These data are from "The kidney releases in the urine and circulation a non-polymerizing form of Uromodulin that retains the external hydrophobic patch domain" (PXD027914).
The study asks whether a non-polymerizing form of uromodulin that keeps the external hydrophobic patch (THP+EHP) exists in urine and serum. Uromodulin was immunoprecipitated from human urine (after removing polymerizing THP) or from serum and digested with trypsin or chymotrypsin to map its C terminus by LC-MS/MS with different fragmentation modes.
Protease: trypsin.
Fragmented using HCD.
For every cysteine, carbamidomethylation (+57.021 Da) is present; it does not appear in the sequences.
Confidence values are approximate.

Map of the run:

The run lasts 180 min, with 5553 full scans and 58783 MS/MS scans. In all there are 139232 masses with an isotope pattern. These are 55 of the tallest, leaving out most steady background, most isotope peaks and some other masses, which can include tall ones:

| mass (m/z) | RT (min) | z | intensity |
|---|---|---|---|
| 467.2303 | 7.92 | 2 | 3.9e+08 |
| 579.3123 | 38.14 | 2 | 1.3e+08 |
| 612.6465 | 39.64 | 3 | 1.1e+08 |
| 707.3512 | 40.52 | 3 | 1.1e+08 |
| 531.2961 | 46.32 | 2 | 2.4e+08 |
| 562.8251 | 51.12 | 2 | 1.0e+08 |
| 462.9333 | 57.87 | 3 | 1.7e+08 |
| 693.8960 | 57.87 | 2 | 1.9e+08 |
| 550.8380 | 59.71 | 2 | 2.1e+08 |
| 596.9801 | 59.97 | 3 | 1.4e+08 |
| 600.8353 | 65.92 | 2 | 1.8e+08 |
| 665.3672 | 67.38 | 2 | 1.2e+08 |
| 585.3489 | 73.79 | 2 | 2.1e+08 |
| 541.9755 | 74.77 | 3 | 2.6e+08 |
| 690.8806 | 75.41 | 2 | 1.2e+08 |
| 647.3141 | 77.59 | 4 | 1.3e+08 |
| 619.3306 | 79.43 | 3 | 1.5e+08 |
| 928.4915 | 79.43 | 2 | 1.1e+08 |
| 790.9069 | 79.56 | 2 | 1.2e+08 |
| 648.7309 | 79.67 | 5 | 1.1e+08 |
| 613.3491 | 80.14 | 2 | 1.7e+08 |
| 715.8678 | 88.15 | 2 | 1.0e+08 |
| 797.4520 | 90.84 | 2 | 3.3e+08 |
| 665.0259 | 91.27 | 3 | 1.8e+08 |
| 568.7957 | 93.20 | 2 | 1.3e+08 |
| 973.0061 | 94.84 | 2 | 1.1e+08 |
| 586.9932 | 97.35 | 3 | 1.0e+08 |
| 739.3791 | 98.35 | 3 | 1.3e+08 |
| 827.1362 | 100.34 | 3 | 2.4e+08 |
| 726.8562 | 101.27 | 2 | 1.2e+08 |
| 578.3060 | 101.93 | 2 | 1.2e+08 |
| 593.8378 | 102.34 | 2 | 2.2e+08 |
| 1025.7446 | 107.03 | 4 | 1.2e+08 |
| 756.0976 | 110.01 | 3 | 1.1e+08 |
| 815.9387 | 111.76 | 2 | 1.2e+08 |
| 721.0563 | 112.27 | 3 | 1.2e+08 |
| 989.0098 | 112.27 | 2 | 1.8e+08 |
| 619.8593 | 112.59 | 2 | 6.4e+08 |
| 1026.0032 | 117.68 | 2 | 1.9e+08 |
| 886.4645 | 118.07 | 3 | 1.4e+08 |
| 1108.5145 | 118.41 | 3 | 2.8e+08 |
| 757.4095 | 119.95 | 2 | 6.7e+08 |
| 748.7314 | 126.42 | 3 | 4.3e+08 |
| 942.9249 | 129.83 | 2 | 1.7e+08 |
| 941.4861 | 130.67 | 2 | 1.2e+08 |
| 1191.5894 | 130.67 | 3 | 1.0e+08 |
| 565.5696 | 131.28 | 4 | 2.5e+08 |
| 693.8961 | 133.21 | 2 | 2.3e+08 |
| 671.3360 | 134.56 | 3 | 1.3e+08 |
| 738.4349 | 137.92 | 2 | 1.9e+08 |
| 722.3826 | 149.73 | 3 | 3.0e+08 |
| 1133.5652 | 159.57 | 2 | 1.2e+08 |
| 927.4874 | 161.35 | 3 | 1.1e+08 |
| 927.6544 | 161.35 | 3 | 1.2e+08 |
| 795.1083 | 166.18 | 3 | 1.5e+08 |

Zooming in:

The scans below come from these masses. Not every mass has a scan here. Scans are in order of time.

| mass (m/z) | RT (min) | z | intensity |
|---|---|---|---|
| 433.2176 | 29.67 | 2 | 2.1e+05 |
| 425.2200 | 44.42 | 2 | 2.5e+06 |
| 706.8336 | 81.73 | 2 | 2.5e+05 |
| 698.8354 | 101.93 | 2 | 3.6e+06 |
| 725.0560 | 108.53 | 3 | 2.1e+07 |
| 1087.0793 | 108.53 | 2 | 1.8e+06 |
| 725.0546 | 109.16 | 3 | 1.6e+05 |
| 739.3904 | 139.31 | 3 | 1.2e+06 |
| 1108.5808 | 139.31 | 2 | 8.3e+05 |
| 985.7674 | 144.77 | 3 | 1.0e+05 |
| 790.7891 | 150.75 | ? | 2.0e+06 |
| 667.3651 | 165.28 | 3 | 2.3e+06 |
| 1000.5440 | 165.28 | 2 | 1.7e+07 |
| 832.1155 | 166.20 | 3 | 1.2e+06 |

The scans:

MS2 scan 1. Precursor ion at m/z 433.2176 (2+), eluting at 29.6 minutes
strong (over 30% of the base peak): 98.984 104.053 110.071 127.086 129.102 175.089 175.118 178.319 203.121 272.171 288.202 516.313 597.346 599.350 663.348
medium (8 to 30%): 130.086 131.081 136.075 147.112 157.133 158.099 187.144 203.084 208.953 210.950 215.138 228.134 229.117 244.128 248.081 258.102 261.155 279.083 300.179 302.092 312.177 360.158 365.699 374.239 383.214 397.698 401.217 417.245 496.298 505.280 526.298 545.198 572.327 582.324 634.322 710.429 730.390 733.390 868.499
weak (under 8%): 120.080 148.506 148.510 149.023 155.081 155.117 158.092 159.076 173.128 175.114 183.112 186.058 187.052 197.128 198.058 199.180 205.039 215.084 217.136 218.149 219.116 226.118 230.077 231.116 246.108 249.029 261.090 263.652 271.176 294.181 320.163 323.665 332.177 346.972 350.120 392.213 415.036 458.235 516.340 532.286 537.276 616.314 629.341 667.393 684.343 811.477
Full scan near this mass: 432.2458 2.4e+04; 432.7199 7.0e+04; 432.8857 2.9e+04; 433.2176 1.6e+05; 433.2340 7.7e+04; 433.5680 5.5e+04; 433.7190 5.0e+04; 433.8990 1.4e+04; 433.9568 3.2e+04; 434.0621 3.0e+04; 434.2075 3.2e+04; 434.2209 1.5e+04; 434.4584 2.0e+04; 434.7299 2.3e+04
Candidate peptides:
* AMM[+15.9949]VEIR, probability 99%
Peak identities: 599.35 [y5-CH4SO], 663.35 [y5], 175.09 [a2], 516.31 [y4], 175.12 [y1], 104.05 [imm(M)], 288.20 [y2], 417.25 [y3], 203.08 [b2], 300.18 [y5-CH4SO++], 365.70 [y6-CH4SO++], 401.22 [precursor-CH4SO++], 397.70 [y6++], 730.39 [y6-CH4SO], 158.09 [y1-NH3], 350.12 [b3], 271.18 [y2-NH3], 323.67 [y5-NH3++], 332.18 [y5++]
Probable second peptide in the scan: MVEMLNK, charge 2, m/z 432.72; its peaks: 147.11 [y1], 231.12 [b2], 261.16 [y2], 360.16 [b3], 374.24 [y3], 505.28 [y4], 634.32 [y5], 733.39 [y6]

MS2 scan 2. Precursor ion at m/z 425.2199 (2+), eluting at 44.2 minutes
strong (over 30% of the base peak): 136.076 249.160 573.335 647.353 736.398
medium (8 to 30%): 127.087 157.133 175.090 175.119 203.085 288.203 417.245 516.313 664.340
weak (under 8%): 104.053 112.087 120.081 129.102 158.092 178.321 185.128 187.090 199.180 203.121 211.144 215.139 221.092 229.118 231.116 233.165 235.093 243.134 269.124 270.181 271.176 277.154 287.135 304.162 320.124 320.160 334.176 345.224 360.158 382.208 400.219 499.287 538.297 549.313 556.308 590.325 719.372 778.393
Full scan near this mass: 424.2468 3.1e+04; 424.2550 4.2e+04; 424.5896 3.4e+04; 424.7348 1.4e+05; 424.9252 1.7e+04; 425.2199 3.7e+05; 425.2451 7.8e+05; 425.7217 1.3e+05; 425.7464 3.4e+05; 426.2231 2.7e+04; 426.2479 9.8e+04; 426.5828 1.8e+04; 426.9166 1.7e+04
Compared with scan 1, this peptide measures about 16.00 Da lighter. The peaks in common include that scan's b2, y1, y2, y3 and y4. Shifted by that mass: scan 1's y5 to 647.35.
Candidate peptides:
* AMMVEIR, probability 99%
Peak identities: 647.35 [y5], 175.12 [y1], 516.31 [y4], 175.09 [a2], 417.25 [y3], 288.20 [y2], 203.09 [b2], 104.05 [imm(M)], 400.22 [y3-NH3], 158.09 [y1-NH3], 271.18 [y2-NH3], 360.16 [int. MVE], 778.39 [y6], 112.09 [imm(R-NH3)], 499.29 [y4-NH3]

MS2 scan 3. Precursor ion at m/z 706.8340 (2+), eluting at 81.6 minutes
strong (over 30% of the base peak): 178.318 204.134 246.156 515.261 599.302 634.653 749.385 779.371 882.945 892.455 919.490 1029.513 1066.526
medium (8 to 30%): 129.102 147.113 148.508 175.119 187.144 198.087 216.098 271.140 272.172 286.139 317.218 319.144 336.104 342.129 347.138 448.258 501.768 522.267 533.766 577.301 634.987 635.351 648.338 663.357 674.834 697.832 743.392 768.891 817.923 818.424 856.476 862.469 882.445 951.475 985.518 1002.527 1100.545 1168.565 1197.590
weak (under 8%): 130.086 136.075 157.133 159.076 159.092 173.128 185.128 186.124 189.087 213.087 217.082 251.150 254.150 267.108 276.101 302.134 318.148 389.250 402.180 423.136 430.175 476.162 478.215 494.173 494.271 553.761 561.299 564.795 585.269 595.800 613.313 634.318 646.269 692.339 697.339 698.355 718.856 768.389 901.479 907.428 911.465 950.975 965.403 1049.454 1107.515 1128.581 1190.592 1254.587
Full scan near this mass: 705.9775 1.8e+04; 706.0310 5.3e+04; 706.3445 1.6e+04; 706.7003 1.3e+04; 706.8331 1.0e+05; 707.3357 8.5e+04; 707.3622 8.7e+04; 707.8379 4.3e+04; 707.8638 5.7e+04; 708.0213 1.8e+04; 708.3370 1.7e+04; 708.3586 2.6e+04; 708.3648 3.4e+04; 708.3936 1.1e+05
Candidate peptides:
* ASGMM[+15.9949]GLTAEMLGK, probability 99%
Peak identities: 919.49 [y9], 749.39 [y7], 204.13 [y2], 1066.53 [y10], 317.22 [y3], 198.09 [b3-H2O], 648.34 [y6], 1002.53 [y10-CH4SO], 448.26 [y4], 216.10 [b3], 862.47 [y8], 577.30 [y5], 129.10 [y1-H2O], 674.83 [precursor-CH4SO++], 347.14 [b4], 147.11 [y1], 533.77 [y10++], 697.83 [precursor-H2O++], 336.10 [int. GMM[+15.9949]], 501.77 [y10-CH4SO++], 319.14 [a4], 430.18 [b5-CH4SO], 159.08 [b2], 476.16 [b5-H2O], 318.15 [int. M[+15.9949]GL], 423.14 [int. SGMM[+15.9949]], 186.12 [y2-H2O], 1254.59 [y12], 494.17 [b5], 276.10 [int. SGM], 130.09 [y1-NH3], 302.13 [int. TAE], 1190.59 [y12-CH4SO], 965.40 [b10], 901.48 [y9-H2O], 646.27 [b7-H2O]
Probable second peptide in the scan: DGLVHISMLSDAR, charge 2, m/z 707.36; its peaks: 175.12 [y1], 246.16 [y2], 286.14 [b3], 522.27 [b5], 561.30 [y5], 635.35 [b6], 692.34 [y6], 779.37 [y7], 892.46 [y8], 1029.51 [y9], 1128.58 [y10], 1168.57 [b11]

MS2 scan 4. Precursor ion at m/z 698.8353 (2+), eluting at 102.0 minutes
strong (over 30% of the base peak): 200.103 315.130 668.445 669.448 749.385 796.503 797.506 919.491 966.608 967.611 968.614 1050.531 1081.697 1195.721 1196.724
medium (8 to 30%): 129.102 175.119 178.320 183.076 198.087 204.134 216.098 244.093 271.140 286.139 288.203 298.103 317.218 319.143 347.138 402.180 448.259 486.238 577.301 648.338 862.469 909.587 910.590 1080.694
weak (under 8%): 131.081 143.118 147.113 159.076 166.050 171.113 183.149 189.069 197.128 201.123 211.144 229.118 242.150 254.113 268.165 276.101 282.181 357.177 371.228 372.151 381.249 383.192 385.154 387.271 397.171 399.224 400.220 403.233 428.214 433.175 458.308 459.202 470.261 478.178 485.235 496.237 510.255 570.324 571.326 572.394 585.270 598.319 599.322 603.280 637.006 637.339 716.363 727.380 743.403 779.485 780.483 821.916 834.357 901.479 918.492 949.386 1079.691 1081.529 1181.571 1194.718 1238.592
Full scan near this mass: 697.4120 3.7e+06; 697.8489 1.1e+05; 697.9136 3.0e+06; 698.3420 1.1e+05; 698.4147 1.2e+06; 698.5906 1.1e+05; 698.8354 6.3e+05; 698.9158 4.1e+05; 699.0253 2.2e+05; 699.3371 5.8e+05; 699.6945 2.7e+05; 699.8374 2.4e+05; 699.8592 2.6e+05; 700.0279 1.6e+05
Against scan 3, the neutral mass is about 16.00 Da lighter. Recurring here: that scan's y2, y3, y4, y5, y6, y7, y8 and y9. Shifted by that mass: scan 3's b5 to 478.18, y10 to 1050.53, y12 to 1238.59.
Candidate peptides:
* ASGMMGLTAEMLGK, probability 99%
Peak identities: 919.49 [y9], 1050.53 [y10], 749.39 [y7], 198.09 [b3-H2O], 216.10 [b3], 862.47 [y8], 648.34 [y6], 204.13 [y2], 448.26 [y4], 347.14 [b4], 317.22 [y3], 319.14 [a4], 129.10 [y1-H2O], 577.30 [y5], 1238.59 [y12], 276.10 [int. SGM], 159.08 [b2], 131.08 [a2], 433.18 [int. TAEM], 1181.57 [y11], 147.11 [y1], 901.48 [y9-H2O], 478.18 [b5]
Probable second peptide in the scan: AQDLGIQPLAVIR, charge 2, m/z 697.41; its peaks: 175.12 [y1], 200.10 [b2], 288.20 [y2], 315.13 [b3], 387.27 [y3], 428.21 [b4], 458.31 [y4], 485.24 [b5], 598.32 [b6], 668.45 [y6], 796.50 [y7], 909.59 [y8], 966.61 [y9], 1079.69 [y10], 1194.72 [y11]

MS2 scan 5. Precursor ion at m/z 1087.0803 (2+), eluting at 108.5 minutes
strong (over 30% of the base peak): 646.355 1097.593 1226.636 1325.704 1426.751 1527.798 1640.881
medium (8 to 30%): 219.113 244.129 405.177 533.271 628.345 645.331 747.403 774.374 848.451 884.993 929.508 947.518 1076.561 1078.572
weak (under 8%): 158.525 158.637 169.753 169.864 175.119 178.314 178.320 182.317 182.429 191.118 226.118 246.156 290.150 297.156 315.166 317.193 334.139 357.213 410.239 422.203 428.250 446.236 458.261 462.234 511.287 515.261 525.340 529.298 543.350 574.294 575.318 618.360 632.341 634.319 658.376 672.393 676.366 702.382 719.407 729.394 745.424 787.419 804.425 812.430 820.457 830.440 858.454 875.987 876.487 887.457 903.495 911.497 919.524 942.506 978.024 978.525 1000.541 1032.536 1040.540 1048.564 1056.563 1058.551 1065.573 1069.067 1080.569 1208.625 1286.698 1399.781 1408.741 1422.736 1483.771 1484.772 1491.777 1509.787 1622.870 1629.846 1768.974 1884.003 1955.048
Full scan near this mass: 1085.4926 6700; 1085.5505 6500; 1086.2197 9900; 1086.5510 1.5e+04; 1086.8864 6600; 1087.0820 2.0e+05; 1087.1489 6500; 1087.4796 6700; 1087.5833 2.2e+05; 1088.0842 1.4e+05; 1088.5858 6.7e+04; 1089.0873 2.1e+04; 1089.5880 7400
Candidate peptides:
* AFADKLTTVEPLIEAQEAAR, probability 99%
Peak identities: 1097.59 [y10], 1527.80 [y14], 1226.64 [y11], 1426.75 [y13], 1325.70 [y12], 646.36 [b6], 1640.88 [y15], 628.35 [b6-H2O], 747.40 [b7], 405.18 [b4], 1078.57 [precursor-NH3++], 1076.56 [b10], 947.52 [b9], 533.27 [b5], 219.11 [b2], 774.37 [y7], 244.13 [int. DK], 645.33 [y6], 929.51 [b9-H2O], 848.45 [b8], 884.99 [y16++], 830.44 [b8-H2O], 1058.55 [b10-H2O], 315.17 [int. ADK], 618.36 [a6], 1208.63 [y11-H2O], 887.46 [y8], 191.12 [a2], 729.39 [b7-H2O], 290.15 [b3], 317.19 [y3], 978.53 [y18++ 13C], 942.51 [y17++], 1509.79 [y14-H2O], 812.43 [y15-NH3++], 1000.54 [y9], 428.25 [int. ADKL], 175.12 [y1], 515.26 [b5-H2O], 978.02 [y18++], 334.14 [int. FAD], 574.29 [y5], 446.24 [y4], 919.52 [a9], 1408.74 [y13-H2O], 357.21 [int. DKL], 1399.78 [b13], 1622.87 [y15-H2O], 1080.57 [y10-NH3], 876.49 [y16-NH3++], 719.41 [a7], 1768.97 [y16], 1884.00 [y17], 462.23 [int. FADK], 820.46 [a8], 875.99 [y16-H2O++], 1048.56 [a10], 246.16 [y2], 1286.70 [b12], 458.26 [int. DKLT], 1955.05 [y18]

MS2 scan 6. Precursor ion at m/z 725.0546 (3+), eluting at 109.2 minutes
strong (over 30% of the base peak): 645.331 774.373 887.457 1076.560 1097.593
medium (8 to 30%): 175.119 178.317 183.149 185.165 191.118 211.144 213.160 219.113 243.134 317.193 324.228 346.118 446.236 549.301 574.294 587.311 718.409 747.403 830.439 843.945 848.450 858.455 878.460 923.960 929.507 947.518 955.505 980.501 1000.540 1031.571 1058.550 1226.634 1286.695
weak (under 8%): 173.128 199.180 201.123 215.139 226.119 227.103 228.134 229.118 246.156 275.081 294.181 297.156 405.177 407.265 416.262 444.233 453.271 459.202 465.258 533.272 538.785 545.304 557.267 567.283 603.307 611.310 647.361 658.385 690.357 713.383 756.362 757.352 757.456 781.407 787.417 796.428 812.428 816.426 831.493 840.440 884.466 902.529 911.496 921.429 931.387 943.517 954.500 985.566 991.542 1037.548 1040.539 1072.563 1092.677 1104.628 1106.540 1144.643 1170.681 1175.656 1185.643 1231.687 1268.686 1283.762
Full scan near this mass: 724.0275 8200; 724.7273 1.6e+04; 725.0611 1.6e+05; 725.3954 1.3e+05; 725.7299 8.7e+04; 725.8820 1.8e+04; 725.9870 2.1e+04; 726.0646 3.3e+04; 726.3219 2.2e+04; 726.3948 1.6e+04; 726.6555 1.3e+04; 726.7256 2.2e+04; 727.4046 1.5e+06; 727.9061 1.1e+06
Same neutral mass as scan 5, at another charge. Shared peaks include that scan's y4, y5, y6, y7, y8, y9, y10 and y11.
Candidate peptides:
* AFADKLTTVEPLIEAQEAAR, probability 99%
Peak identities: 774.37 [y7], 887.46 [y8], 1097.59 [y10], 645.33 [y6], 1076.56 [b10], 549.30 [y10++], 574.29 [y5], 183.15 [int. PL-CO], 211.14 [int. PL], 1000.54 [y9], 191.12 [a2], 947.52 [b9], 830.44 [b8-H2O], 848.45 [b8], 219.11 [b2], 1286.70 [b12], 1058.55 [b10-H2O], 446.24 [y4], 175.12 [y1], 317.19 [y3], 929.51 [b9-H2O], 587.31 [b11++], 243.13 [int. IE], 747.40 [b7], 955.51 [b18-H2O++], 1226.63 [y11], 324.23 [int. PLI], 756.36 [y7-H2O], 246.16 [y2], 453.27 [int. EPLI], 538.79 [b10++], 812.43 [y15-NH3++], 227.10 [int. EP], 201.12 [int. TV], 215.14 [int. LT], 533.27 [b5], 173.13 [int. TV-CO], 1268.69 [b12-H2O], 405.18 [b4], 557.27 [y5-NH3], 444.23 [y8++], 465.26 [b9-H2O++], 757.35 [y7-NH3], 229.12 [int. VE]

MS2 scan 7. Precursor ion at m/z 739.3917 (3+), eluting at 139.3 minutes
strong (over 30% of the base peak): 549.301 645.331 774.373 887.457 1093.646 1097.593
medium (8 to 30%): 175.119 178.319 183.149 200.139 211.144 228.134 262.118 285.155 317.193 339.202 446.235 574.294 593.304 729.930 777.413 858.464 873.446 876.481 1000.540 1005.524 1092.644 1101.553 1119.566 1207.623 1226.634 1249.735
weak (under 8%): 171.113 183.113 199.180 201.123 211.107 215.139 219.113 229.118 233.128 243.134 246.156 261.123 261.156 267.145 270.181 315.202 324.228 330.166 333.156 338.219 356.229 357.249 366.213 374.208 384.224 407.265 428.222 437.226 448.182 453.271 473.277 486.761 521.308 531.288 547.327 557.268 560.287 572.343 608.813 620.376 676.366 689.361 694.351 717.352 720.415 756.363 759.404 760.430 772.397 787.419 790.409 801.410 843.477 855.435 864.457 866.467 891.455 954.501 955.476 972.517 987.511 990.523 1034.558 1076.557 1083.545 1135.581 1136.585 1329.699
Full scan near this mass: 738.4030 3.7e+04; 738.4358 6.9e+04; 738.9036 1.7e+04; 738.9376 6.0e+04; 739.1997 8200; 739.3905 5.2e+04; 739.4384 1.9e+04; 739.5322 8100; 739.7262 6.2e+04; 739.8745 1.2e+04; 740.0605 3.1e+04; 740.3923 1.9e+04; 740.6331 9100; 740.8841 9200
Relative to scan 5, the neutral mass is about 43.01 Da heavier. The peaks in common include scan 5's y4, y5, y6, y7, y8, y9, y10 and y11. Shifted by that mass: scan 5's b2 to 262.12, b3 to 333.16, b4 to 448.18, b6 to 689.36, b7 to 790.41.
Candidate peptides:
* [+43.0058]-AFADKLTTVEPLIEAQEAAR, probability 80%
Peak identities: 774.37 [y7], 1097.59 [y10], 887.46 [y8], 645.33 [y6], 549.30 [y10++], 211.14 [int. PL], 183.15 [int. PL-CO], 1000.54 [y9], 1119.57 [b10], 574.29 [y5], 873.45 [b8-H2O], 876.48 [y16-NH3++], 446.24 [y4], 317.19 [y3], 1101.55 [b10-H2O], 262.12 [b2], 175.12 [y1], 1226.63 [y11], 777.41 [b14-H2O++], 689.36 [b6], 1329.70 [b12], 246.16 [y2], 891.46 [b8], 428.22 [y4-H2O], 790.41 [b7], 608.81 [b11++], 486.76 [b9-H2O++], 183.11 [int. TV-H2O], 324.23 [int. PLI], 453.27 [int. EPLI], 756.36 [y7-H2O], 333.16 [b3], 229.12 [int. VE], 201.12 [int. TV], 990.52 [b9], 772.40 [b7-H2O], 243.13 [int. IE], 557.27 [y5-NH3], 437.23 [b8-H2O++], 215.14 [int. LT], 560.29 [b10++], 972.52 [b9-H2O], 219.11 [int. FA], 448.18 [b4], 211.11 [int. VE-H2O], 330.17 [int. TVE]

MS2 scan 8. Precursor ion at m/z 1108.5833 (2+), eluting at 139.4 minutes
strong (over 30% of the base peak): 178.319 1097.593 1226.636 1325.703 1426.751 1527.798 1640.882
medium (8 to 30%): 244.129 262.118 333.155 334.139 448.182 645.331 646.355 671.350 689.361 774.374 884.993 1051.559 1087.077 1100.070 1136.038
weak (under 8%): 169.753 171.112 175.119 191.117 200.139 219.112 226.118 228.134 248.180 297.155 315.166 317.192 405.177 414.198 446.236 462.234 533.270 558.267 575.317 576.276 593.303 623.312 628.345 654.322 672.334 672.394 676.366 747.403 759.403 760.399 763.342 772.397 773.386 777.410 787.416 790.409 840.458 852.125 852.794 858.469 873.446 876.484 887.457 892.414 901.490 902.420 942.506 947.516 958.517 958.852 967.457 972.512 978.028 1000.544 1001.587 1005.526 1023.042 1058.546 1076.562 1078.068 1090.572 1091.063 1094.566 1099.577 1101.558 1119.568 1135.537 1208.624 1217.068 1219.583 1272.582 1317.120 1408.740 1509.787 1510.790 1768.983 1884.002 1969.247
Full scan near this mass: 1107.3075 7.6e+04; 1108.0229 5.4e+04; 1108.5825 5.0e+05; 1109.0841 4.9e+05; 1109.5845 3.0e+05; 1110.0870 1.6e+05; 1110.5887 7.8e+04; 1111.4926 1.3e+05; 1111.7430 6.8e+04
Against scan 5, the neutral mass is about 43.01 Da heavier. Recurring here: scan 5's y13, y14, y15, y16, y16++, y17, y17++ and y18++. Shifted by that mass: that scan's b2 to 262.12, b3 to 333.16, b4 to 448.18, b5 to 576.28, b6 to 689.36.
Candidate peptides:
* [+43.0058]-AFADKLTTVEPLIEAQEAAR, probability 85%
Peak identities: 1527.80 [y14], 1097.59 [y10], 1226.64 [y11], 1426.75 [y13], 1640.88 [y15], 1325.70 [y12], 1100.07 [precursor-NH3++], 689.36 [b6], 262.12 [b2], 884.99 [y16++], 334.14 [int. FAD], 774.37 [y7], 645.33 [y6], 333.16 [b3], 244.13 [int. DK], 671.35 [b6-H2O], 1051.56 [y19++], 448.18 [b4], 790.41 [b7], 876.48 [y16-NH3++], 887.46 [y8], 672.33 [b6-NH3], 1884.00 [y17], 1099.58 [precursor-H2O++], 942.51 [y17++], 462.23 [int. FADK], 175.12 [y1], 576.28 [b5], 1208.62 [y11-H2O], 1408.74 [y13-H2O], 777.41 [b14-H2O++], 315.17 [int. ADK], 978.03 [y18++], 317.19 [y3], 446.24 [y4], 1510.79 [y14-H2O 13C], 1768.98 [y16], 1119.57 [b10], 191.12 [int. FA-CO], 772.40 [b7-H2O], 1101.56 [b10-H2O], 773.39 [b7-NH3], 873.45 [b8-H2O], 1509.79 [y14-H2O], 219.11 [int. FA], 558.27 [b5-H2O], 1000.54 [y9], 972.51 [b9-H2O]

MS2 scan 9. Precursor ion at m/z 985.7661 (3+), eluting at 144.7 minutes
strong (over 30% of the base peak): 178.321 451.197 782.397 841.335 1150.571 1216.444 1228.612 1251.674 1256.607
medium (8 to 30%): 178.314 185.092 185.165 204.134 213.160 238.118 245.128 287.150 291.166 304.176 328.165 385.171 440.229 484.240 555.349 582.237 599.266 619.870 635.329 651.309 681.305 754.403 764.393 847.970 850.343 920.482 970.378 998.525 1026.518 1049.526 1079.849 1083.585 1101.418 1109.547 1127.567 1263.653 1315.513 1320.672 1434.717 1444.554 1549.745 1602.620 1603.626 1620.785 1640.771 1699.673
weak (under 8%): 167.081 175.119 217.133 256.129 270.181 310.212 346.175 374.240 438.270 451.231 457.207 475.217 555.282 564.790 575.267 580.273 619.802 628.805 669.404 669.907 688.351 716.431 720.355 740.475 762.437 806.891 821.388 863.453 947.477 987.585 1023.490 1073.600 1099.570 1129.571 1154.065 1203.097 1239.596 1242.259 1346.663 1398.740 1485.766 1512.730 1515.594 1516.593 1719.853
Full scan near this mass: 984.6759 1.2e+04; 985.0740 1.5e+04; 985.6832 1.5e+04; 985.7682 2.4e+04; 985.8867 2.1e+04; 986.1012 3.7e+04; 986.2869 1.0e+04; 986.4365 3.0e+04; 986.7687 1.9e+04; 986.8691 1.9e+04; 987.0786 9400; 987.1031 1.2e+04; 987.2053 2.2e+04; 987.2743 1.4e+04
Candidate peptides:
* FRPSFFPFTEPSAEVDMECVMCSGK, probability 99%
Peak identities: 1256.61 [b10], 782.40 [b6], 1216.44 [y10], 451.20 [y4], 841.34 [y7], 1228.61 [a10], 582.24 [y5], 1315.51 [y11], 970.38 [y8], 385.17 [int. EPSA], 1101.42 [y9], 1699.67 [y15], 1026.52 [b8], 850.34 [y15++], 1444.55 [y12], 764.39 [b6-H2O], 287.15 [b2-NH3], 304.18 [b2], 328.17 [int. PFT-H2O], 1109.55 [b9-H2O], 681.31 [y6], 291.17 [y3], 484.24 [int. PSAEV], 635.33 [b5], 599.27 [int. PSAEVD], 440.23 [b7++], 204.13 [y2], 1127.57 [b9], 238.12 [int. PSA-H2O], 754.40 [a6], 245.13 [int. FP], 998.53 [a8], 1603.63 [y14 13C], 1640.77 [b14], 185.09 [int. PS], 1602.62 [y14], 619.80 [b10-H2O++], 555.28 [b9-H2O++], 217.13 [int. FP-CO], 1099.57 [a9], 346.18 [int. PFT], 256.13 [int. PSA], 1516.59 [y13 13C], 628.81 [b10++], 1515.59 [y13], 167.08 [int. PS-H2O], 475.22 [int. PFTE]

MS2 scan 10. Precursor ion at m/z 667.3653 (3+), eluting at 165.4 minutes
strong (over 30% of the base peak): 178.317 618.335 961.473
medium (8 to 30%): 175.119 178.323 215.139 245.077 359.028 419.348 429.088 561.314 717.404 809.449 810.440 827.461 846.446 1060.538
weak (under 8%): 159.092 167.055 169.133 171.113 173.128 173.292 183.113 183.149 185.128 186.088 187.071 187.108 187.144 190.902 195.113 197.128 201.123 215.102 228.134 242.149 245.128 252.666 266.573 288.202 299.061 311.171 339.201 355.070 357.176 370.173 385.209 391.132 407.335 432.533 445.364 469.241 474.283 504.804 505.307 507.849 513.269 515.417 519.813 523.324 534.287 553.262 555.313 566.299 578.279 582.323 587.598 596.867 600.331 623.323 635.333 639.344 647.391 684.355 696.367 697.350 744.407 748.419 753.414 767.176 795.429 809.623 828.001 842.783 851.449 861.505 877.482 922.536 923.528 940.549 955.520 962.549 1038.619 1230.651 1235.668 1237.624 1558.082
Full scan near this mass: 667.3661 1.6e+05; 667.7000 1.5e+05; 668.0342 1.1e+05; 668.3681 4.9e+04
Candidate peptides:
* ITANTVGLGLVDEVGSWLR, probability 99%
Peak identities: 618.34 [y5], 961.47 [y8], 717.40 [y6], 1060.54 [y9], 846.45 [y7], 827.46 [b9], 810.44 [b9-NH3], 809.45 [b9-H2O], 175.12 [y1], 561.31 [y4], 215.14 [b2], 245.08 [int. DE], 201.12 [int. TV], 228.13 [int. GLG], 159.09 [imm(W)], 197.13 [b2-H2O], 187.14 [a2], 173.13 [int. TV-CO], 582.32 [b6-H2O], 922.54 [b10-H2O], 639.34 [b7-H2O], 940.55 [b10], 474.28 [y3], 215.10 [int. VD], 753.41 [b8-NH3], 1230.65 [y11], 187.11 [int. VD-CO], 171.11 [int. GL], 385.21 [int. GLVD], 288.20 [y2], 600.33 [b6], 183.11 [int. TV-H2O], 186.09 [int. AN]

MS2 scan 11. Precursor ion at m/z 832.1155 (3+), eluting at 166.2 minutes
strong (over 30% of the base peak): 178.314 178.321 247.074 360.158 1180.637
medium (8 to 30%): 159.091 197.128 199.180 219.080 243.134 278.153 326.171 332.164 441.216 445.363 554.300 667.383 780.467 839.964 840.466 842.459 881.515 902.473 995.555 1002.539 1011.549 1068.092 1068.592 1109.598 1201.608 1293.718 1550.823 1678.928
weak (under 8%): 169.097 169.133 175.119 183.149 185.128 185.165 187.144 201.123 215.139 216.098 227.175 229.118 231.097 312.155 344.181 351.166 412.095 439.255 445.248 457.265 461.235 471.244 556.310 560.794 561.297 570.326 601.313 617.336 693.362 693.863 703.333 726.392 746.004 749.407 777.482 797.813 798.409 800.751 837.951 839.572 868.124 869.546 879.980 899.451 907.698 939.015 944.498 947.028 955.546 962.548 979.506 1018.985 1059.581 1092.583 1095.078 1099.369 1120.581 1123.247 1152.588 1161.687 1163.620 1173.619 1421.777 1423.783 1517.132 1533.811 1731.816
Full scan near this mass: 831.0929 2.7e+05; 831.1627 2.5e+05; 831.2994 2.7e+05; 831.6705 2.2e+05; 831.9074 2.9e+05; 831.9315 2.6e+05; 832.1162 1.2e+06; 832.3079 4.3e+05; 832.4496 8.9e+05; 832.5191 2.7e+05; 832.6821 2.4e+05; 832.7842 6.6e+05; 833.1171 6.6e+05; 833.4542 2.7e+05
Candidate peptides:
* MDIIETIKEQIANNTILLYMK, probability 99%
Peak identities: 247.07 [b2], 360.16 [b3], 1180.64 [y10], 441.22 [y3], 1109.60 [y9], 1068.59 [y18++ 13C], 667.38 [y5], 1011.55 [y17++], 1201.61 [b10], 995.56 [y8], 840.47 [y14++ 13C], 1293.72 [y11], 554.30 [y4], 1550.82 [y13], 780.47 [y6], 839.96 [y14++], 278.15 [y2], 199.18 [int. II-CO], 326.17 [int. IET-H2O], 881.52 [y7], 1002.54 [y17-H2O++], 332.16 [a3], 243.13 [int. IE], 219.08 [a2], 1068.09 [y18++], 1678.93 [y14], 197.13 [int. TI-H2O], 201.12 [int. DI-CO], 1059.58 [y18-NH3++], 1421.78 [y12], 798.41 [b7-H2O], 227.18 [int. II], 185.13 [int. IA], 229.12 [int. DI], 344.18 [int. IET], 947.03 [y16++], 216.10 [int. NT], 187.14 [int. TI-CO], 1163.62 [y10-NH3], 1092.58 [y9-NH3], 231.10 [int. ET], 215.14 [int. TI], 601.31 [b10++], 1173.62 [a10], 457.27 [int. IIET], 703.33 [b6], 471.24 [int. DIIE]

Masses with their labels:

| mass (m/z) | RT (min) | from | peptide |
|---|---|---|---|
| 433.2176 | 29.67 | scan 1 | AMM[+15.9949]VEIR |
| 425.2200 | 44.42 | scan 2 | AMMVEIR |
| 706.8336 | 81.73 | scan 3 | ASGMM[+15.9949]GLTAEMLGK |
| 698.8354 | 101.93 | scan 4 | ASGMMGLTAEMLGK |
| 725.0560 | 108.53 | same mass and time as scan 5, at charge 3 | AFADKLTTVEPLIEAQEAAR |
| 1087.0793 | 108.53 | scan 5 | AFADKLTTVEPLIEAQEAAR |
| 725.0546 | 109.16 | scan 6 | AFADKLTTVEPLIEAQEAAR |
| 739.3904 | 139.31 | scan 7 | [+43.0058]-AFADKLTTVEPLIEAQEAAR (uncertain) |
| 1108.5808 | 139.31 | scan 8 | [+43.0058]-AFADKLTTVEPLIEAQEAAR |
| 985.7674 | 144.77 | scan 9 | FRPSFFPFTEPSAEVDMECVMCSGK |
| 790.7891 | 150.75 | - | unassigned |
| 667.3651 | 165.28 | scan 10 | ITANTVGLGLVDEVGSWLR |
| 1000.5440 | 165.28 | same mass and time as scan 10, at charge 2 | ITANTVGLGLVDEVGSWLR |
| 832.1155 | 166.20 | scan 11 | MDIIETIKEQIANNTILLYMK |